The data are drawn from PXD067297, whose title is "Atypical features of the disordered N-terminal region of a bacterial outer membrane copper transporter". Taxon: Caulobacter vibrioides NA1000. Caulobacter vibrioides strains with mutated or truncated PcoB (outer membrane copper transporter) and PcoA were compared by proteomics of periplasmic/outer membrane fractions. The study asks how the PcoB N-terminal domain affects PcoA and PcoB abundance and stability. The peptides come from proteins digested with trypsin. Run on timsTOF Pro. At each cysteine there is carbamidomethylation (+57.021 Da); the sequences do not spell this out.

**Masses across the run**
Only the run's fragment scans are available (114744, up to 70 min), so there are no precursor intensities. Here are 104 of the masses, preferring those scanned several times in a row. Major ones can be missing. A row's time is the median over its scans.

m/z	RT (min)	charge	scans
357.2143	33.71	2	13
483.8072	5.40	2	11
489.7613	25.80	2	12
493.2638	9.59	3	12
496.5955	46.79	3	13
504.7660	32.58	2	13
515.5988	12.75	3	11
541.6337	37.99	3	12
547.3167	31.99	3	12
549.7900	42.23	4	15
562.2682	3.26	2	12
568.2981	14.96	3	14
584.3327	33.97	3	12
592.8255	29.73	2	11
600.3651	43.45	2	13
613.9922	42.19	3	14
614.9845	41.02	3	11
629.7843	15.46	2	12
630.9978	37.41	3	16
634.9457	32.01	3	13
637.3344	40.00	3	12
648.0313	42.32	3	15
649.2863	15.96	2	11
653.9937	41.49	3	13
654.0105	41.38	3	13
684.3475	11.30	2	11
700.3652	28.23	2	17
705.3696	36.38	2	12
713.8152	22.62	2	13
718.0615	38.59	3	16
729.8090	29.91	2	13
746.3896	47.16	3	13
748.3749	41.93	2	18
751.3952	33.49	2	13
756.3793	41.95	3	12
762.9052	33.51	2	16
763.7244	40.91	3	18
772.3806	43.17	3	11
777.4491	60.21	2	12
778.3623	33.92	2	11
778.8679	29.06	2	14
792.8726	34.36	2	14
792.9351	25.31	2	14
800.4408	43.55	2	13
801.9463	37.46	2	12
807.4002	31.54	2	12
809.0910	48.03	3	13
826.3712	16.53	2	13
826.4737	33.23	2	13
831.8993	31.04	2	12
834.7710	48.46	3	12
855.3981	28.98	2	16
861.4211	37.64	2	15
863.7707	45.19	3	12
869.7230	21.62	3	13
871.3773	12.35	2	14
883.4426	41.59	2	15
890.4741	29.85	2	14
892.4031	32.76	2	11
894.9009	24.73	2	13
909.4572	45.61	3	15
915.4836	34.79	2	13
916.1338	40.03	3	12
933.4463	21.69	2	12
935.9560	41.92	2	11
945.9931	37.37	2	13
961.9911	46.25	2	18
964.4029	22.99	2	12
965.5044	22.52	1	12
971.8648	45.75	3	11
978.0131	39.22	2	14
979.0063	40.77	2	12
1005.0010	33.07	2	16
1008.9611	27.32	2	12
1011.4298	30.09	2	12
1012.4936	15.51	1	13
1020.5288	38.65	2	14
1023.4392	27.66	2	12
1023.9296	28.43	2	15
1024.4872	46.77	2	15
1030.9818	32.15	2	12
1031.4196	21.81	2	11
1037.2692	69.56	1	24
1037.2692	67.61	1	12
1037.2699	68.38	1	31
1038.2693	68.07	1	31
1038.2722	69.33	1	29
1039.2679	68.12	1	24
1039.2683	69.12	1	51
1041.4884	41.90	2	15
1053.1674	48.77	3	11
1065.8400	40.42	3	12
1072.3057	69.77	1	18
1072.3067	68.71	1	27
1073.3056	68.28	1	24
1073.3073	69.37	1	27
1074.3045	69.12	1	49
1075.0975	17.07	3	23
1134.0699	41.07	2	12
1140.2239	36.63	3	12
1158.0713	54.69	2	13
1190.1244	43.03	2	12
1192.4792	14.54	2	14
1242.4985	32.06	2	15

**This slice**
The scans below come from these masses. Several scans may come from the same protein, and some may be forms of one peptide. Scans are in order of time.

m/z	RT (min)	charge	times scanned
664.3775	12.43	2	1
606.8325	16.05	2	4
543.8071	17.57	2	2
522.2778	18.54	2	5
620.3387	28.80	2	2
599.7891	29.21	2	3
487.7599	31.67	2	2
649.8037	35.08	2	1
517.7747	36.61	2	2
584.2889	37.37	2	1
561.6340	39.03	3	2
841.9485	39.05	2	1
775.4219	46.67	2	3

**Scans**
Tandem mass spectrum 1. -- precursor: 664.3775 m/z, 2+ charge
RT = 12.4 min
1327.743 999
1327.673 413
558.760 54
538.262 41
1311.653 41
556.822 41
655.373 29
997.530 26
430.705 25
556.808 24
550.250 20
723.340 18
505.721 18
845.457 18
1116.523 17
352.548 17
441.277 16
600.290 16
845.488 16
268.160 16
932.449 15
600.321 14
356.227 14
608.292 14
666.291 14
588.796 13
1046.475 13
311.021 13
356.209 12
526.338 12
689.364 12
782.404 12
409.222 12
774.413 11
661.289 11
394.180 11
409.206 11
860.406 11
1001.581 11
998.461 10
Best match: KSPAVALSGGERR (high, 90%)
Peak assignments: 556.808 = y11(2+), 600.321 = y12(2+), 655.373 = parent-H2O(2+), 774.413 = y7, 845.457 = y8, 997.530 = b11, 1327.743 = parent

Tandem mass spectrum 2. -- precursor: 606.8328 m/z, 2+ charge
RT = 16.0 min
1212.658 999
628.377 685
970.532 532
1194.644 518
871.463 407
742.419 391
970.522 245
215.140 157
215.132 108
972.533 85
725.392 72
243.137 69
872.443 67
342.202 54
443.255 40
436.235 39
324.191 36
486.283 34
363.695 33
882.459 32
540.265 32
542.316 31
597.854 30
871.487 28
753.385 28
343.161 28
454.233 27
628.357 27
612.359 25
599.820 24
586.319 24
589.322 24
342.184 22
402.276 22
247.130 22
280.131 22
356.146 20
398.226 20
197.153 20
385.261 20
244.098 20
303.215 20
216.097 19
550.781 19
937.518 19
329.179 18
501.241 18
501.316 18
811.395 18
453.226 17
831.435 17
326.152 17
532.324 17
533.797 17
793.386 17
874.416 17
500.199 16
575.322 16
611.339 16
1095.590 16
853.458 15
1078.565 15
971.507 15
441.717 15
Best match: EIVENPEVKR (very high, 99%)
Peak assignments: 215.140 = a2, 243.137 = b2, 303.215 = y2, 324.191 = b3-H2O, 342.202 = b3, 343.161 = internal VEN, 436.235 = y7(2+), 533.797 = y9-NH3(2+), 542.316 = y9(2+), 628.377 = y5, 725.392 = y6-NH3, 742.419 = y6, 853.458 = y7-H2O, 871.463 = y7, 970.532 = y8, 1212.658 = parent

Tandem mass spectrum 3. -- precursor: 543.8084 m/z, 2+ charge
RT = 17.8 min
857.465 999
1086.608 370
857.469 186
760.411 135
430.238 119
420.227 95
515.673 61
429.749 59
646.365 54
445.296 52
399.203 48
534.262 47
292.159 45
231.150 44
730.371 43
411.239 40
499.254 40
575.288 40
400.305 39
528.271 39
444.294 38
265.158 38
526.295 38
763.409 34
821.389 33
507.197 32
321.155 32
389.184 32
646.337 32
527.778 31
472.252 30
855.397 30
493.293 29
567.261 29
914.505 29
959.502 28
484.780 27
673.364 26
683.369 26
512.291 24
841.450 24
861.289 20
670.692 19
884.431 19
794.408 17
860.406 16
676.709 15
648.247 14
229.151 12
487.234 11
Best match: TKPNAMIGVR (very high, 99%)
Peak assignments: 444.294 = y4, 484.780 = y9-NH3(2+), 493.293 = y9(2+), 512.291 = b5, 646.365 = y6, 760.411 = y7, 857.465 = y8, 1086.608 = parent

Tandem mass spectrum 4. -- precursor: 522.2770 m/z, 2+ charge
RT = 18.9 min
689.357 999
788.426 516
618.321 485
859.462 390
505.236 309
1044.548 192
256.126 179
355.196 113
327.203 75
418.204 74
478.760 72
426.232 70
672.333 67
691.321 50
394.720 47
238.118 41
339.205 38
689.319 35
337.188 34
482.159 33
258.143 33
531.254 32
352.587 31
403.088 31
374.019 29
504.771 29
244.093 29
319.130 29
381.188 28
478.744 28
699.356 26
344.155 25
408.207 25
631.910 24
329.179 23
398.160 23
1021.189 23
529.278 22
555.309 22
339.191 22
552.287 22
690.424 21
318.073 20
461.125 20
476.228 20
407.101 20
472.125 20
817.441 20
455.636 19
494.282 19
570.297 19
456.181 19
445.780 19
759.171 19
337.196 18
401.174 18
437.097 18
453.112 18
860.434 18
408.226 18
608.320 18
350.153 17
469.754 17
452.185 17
Best match: SPAVALSGGER (very high, 99%)
Peak assignments: 238.118 = b3-H2O, 244.093 = internal GGE, 256.126 = b3, 258.143 = internal LSG, 327.203 = a4, 329.179 = internal ALSG, 337.188 = b4-H2O, 339.205 = internal PAVA, 344.155 = y3-NH3, 355.196 = b4, 394.720 = y8(2+), 401.174 = y4-NH3, 408.226 = b5-H2O, 418.204 = y4, 426.232 = b5, 469.754 = y10-H2O(2+), 478.760 = y10(2+), 505.236 = y5, 618.321 = y6, 672.333 = y7-NH3, 689.357 = y7, 788.426 = y8, 859.462 = y9

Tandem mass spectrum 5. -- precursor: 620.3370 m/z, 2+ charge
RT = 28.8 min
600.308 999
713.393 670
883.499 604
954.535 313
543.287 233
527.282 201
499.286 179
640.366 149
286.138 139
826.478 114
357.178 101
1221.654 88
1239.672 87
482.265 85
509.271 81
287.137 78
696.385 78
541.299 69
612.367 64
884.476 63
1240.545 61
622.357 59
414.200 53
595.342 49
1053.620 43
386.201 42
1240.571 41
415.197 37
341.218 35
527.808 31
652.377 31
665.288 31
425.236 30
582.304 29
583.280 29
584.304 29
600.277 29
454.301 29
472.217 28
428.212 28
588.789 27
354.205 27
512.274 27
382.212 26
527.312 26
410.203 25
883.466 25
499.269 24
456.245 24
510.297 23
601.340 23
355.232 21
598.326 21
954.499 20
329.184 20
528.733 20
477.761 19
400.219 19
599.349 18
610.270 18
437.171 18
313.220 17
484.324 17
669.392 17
Best match: GEVAGLLGPNGAGK (very high, 99%)
Peak assignments: 286.138 = b3, 329.184 = a4, 341.218 = internal VAGL, 355.232 = internal AGLL, 357.178 = b4, 382.212 = internal LGPN, 386.201 = a5, 414.200 = b5, 499.286 = a6, 509.271 = b6-H2O, 527.282 = b6, 527.312 = y12(2+), 543.287 = y6, 583.280 = y7-NH3, 600.308 = y7, 612.367 = a7, 622.357 = b7-H2O, 640.366 = b7, 713.393 = y8, 826.478 = y9, 883.499 = y10, 954.535 = y11, 1053.620 = y12, 1239.672 = parent

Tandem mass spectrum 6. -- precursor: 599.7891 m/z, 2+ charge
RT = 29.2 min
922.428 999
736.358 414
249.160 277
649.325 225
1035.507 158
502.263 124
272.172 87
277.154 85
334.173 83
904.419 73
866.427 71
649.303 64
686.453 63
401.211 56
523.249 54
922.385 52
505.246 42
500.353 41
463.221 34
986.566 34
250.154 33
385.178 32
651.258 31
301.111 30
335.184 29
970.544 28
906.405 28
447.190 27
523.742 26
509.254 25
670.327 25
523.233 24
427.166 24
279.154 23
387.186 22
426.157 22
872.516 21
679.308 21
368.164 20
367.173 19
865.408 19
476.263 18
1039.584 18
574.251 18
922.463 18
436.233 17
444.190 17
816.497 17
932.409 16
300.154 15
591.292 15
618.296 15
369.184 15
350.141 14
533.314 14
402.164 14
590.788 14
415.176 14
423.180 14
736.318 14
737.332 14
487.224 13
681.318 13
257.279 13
Best match: YLGESFTEPR (very high, 99%)
Peak assignments: 249.160 = a2, 272.172 = y2, 277.154 = b2, 300.154 = internal LGE, 334.173 = b3, 387.186 = internal LGES, 401.211 = y3, 463.221 = b4, 502.263 = y4, 509.254 = y9-H2O(2+), 590.788 = parent-H2O(2+), 591.292 = parent-H2O(2+) M+1, 649.325 = y5, 679.308 = b6-H2O, 736.358 = y6, 865.408 = y7, 904.419 = y8-H2O, 922.428 = y8, 1035.507 = y9

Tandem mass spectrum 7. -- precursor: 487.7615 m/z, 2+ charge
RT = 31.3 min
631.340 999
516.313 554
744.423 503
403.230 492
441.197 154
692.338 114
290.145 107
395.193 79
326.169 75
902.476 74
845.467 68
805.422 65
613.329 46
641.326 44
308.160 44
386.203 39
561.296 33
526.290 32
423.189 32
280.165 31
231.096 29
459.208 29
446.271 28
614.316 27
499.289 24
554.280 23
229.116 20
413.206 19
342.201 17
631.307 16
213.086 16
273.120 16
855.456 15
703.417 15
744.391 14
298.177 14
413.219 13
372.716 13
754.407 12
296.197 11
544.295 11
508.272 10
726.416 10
Best match: ETLDIIDR (very high, 99%)
Peak assignments: 213.086 = b2-H2O, 229.116 = internal LD, 231.096 = b2, 273.120 = y2-NH3, 290.145 = y2, 326.169 = b3-H2O, 342.201 = internal LDI, 372.716 = y6(2+), 386.203 = y3-NH3, 403.230 = y3, 441.197 = b4-H2O, 459.208 = b4, 499.289 = y4-NH3, 516.313 = y4, 554.280 = b5-H2O, 613.329 = y5-H2O, 614.316 = y5-NH3, 631.340 = y5, 726.416 = y6-H2O, 744.423 = y6, 845.467 = y7
Likely interfering peptide: APIMDALSR [z=2] - 413.219 = b4, 446.271 = y4, 561.296 = y5, 692.338 = y6, 805.422 = y7, 902.476 = y8

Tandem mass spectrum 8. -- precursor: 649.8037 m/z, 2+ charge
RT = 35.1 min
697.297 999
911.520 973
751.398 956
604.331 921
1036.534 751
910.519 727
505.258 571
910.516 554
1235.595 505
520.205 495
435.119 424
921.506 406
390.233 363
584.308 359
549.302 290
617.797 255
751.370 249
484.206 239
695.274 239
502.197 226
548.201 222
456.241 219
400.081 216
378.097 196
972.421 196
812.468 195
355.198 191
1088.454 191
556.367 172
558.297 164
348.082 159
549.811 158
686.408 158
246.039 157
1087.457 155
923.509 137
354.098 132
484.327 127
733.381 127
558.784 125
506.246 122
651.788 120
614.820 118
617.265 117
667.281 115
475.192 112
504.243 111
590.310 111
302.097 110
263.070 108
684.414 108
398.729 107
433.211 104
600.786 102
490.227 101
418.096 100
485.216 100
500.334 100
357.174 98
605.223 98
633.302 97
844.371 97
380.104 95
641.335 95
Best match: DM[Oxidation]DGLFVDSVGK (very high, 99%)
Peak assignments: 263.070 = b2, 378.097 = b3, 390.233 = y4, 433.211 = internal DGLF, 435.119 = b4, 484.206 = b5-CH4SO, 505.258 = y5, 520.205 = a5, 548.201 = b5, 604.331 = y6, 667.281 = a6, 695.274 = b6, 751.398 = y7, 921.506 = y9, 1036.534 = y10

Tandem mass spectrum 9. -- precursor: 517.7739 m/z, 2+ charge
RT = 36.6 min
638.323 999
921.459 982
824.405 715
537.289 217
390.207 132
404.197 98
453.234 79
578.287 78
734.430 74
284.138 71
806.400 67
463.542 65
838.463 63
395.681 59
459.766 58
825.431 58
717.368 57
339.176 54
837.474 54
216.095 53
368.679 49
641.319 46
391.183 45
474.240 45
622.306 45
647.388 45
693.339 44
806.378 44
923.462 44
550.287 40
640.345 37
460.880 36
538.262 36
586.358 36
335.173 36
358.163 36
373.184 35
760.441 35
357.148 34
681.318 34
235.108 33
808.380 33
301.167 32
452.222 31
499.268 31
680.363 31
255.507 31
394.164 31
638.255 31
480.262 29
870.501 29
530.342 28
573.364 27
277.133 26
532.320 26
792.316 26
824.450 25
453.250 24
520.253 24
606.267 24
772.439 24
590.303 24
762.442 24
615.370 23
Best match: LPWTFQSR (high, 95%)
Peak assignments: 284.138 = internal PW, 373.184 = y3-NH3, 390.207 = y3, 404.197 = y6-NH3(2+), 452.222 = y7-H2O(2+), 480.262 = b4-H2O, 520.253 = y4-NH3, 638.323 = y5, 806.400 = y6-H2O, 824.405 = y6, 921.459 = y7

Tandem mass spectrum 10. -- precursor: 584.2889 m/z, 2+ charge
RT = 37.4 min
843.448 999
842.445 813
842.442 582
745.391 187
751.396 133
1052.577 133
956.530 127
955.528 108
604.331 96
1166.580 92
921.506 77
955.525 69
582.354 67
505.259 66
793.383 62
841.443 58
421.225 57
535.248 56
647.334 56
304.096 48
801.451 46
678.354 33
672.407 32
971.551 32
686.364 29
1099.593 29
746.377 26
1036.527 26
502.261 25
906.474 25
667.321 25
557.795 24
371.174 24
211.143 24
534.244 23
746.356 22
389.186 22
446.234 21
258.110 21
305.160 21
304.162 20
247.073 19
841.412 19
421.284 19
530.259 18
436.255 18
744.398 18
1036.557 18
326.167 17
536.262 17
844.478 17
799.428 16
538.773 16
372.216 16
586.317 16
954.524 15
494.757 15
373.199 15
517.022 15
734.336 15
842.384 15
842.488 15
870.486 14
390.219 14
Relative to scan 8, this peptide measures about 131.03 Da lighter. The peaks in common include that scan's y5, y6, y7, y9 and y10. Shifted by that mass: that scan's b3 to 247.073 (b2 here), b4 to 304.096 (b3 here).
Best match: MDGLFVDSVGK (high, 90%)
Peak assignments: 247.073 = b2, 304.096 = b3, 505.259 = y5, 586.317 = y6-H2O, 604.331 = y6, 751.396 = y7, 921.506 = y9, 1036.527 = y10

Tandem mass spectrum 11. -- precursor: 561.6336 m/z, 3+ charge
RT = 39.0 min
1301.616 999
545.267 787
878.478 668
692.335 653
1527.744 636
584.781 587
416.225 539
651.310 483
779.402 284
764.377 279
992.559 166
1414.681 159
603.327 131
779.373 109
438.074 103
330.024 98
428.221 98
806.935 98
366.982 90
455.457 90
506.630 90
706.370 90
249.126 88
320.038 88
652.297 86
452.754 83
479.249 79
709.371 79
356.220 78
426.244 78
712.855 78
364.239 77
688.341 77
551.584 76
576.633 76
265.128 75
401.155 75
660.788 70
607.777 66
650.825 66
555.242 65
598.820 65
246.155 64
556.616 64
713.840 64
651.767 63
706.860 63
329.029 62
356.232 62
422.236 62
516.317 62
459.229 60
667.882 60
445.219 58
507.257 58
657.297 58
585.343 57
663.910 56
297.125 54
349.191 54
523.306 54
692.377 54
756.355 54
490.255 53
Best match: ASIIHAGEVLFEGSPR (high, 90%)
Peak assignments: 416.225 = y4, 452.754 = y8(2+), 545.267 = y5, 692.335 = y6, 706.370 = b14(2+), 779.402 = b8, 878.478 = b9

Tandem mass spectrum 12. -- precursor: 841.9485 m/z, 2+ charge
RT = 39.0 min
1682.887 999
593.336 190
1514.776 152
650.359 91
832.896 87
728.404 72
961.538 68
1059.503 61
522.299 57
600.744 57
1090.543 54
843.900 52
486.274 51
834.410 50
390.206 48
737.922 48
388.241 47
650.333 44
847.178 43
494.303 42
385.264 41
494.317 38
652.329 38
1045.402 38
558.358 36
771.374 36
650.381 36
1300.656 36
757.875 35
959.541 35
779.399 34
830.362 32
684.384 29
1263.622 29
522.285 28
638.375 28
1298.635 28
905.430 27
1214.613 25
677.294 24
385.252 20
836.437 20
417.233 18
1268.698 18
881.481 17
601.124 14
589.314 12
Best match: ASIIHAGEVLFEGSPR (high, 90%)
Peak assignments: 390.206 = b8(2+), 494.303 = a5, 522.299 = b5, 593.336 = b6, 650.359 = b7, 779.399 = b8, 1090.543 = y10, 1298.635 = y12

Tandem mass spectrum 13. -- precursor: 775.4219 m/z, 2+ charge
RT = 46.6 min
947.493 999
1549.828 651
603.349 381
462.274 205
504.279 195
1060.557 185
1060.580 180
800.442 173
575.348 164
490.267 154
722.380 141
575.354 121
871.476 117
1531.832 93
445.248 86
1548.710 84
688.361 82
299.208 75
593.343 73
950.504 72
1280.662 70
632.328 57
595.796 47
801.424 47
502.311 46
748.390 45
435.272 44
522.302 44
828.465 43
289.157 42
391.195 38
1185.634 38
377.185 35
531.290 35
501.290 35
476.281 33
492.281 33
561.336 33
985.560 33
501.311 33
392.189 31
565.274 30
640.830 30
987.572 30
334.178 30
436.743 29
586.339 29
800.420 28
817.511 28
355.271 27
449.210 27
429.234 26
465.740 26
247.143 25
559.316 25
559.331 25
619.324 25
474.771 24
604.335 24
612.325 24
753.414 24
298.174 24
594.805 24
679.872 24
Best match: LGVGYLPQEASIFR (very high, 99%)
Peak assignments: 334.178 = internal GYL, 435.272 = y3, 462.274 = a5, 465.740 = y8-NH3(2+), 490.267 = b5, 522.302 = y4, 575.354 = a6, 593.343 = y5, 603.349 = b6, 612.325 = y10(2+), 632.328 = y11-NH3(2+), 640.830 = y11(2+), 722.380 = y6, 828.465 = b8, 947.493 = y8, 1060.580 = y9, 1280.662 = y11, 1549.828 = parent

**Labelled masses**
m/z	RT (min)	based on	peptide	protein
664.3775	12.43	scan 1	KSPAVALSGGERR	Lipopolysaccharide export system ATP-binding protein LptB (A0A0H3CCX7)
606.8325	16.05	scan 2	EIVENPEVKR	Lipopolysaccharide export system ATP-binding protein LptB (A0A0H3CCX7)
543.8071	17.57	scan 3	TKPNAMIGVR	Conserved membrane spanning protein (A0A0H3CE02)
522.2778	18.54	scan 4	SPAVALSGGER	Lipopolysaccharide export system ATP-binding protein LptB (A0A0H3CCX7)
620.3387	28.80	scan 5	GEVAGLLGPNGAGK	Lipopolysaccharide export system ATP-binding protein LptB (A0A0H3CCX7)
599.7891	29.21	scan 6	YLGESFTEPR	Lipopolysaccharide export system ATP-binding protein LptB (A0A0H3CCX7)
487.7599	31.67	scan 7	ETLDIIDR	Lipopolysaccharide export system ATP-binding protein LptB (A0A0H3CCX7)
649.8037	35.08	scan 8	DM[Oxidation]DGLFVDSVGK	Lipopolysaccharide export system ATP-binding protein LptB (A0A0H3CCX7)
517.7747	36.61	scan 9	LPWTFQSR	Conserved membrane spanning protein (A0A0H3CE02)
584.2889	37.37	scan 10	MDGLFVDSVGK	Lipopolysaccharide export system ATP-binding protein LptB (A0A0H3CCX7)
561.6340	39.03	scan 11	ASIIHAGEVLFEGSPR	Lipopolysaccharide export system ATP-binding protein LptB (A0A0H3CCX7)
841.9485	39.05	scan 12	ASIIHAGEVLFEGSPR	Lipopolysaccharide export system ATP-binding protein LptB (A0A0H3CCX7)
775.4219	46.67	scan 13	LGVGYLPQEASIFR	Lipopolysaccharide export system ATP-binding protein LptB (A0A0H3CCX7)

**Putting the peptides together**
- Scans 1, 2, 4, 5, 6, 7, 8, 10, 11, 12 and 13: 10 peptides of Lipopolysaccharide export system ATP-binding protein LptB (CCNA_03714, A0A0H3CCX7). These scans cover residues 7-18, 36-49, 85-98, 138-150, 205-238 and 240-249 of its 252 residues.
- Scans 3 and 9: 2 peptides of Conserved membrane spanning protein (CCNA_03122, A0A0H3CE02). These scans cover residues 139-156 of its 225 residues.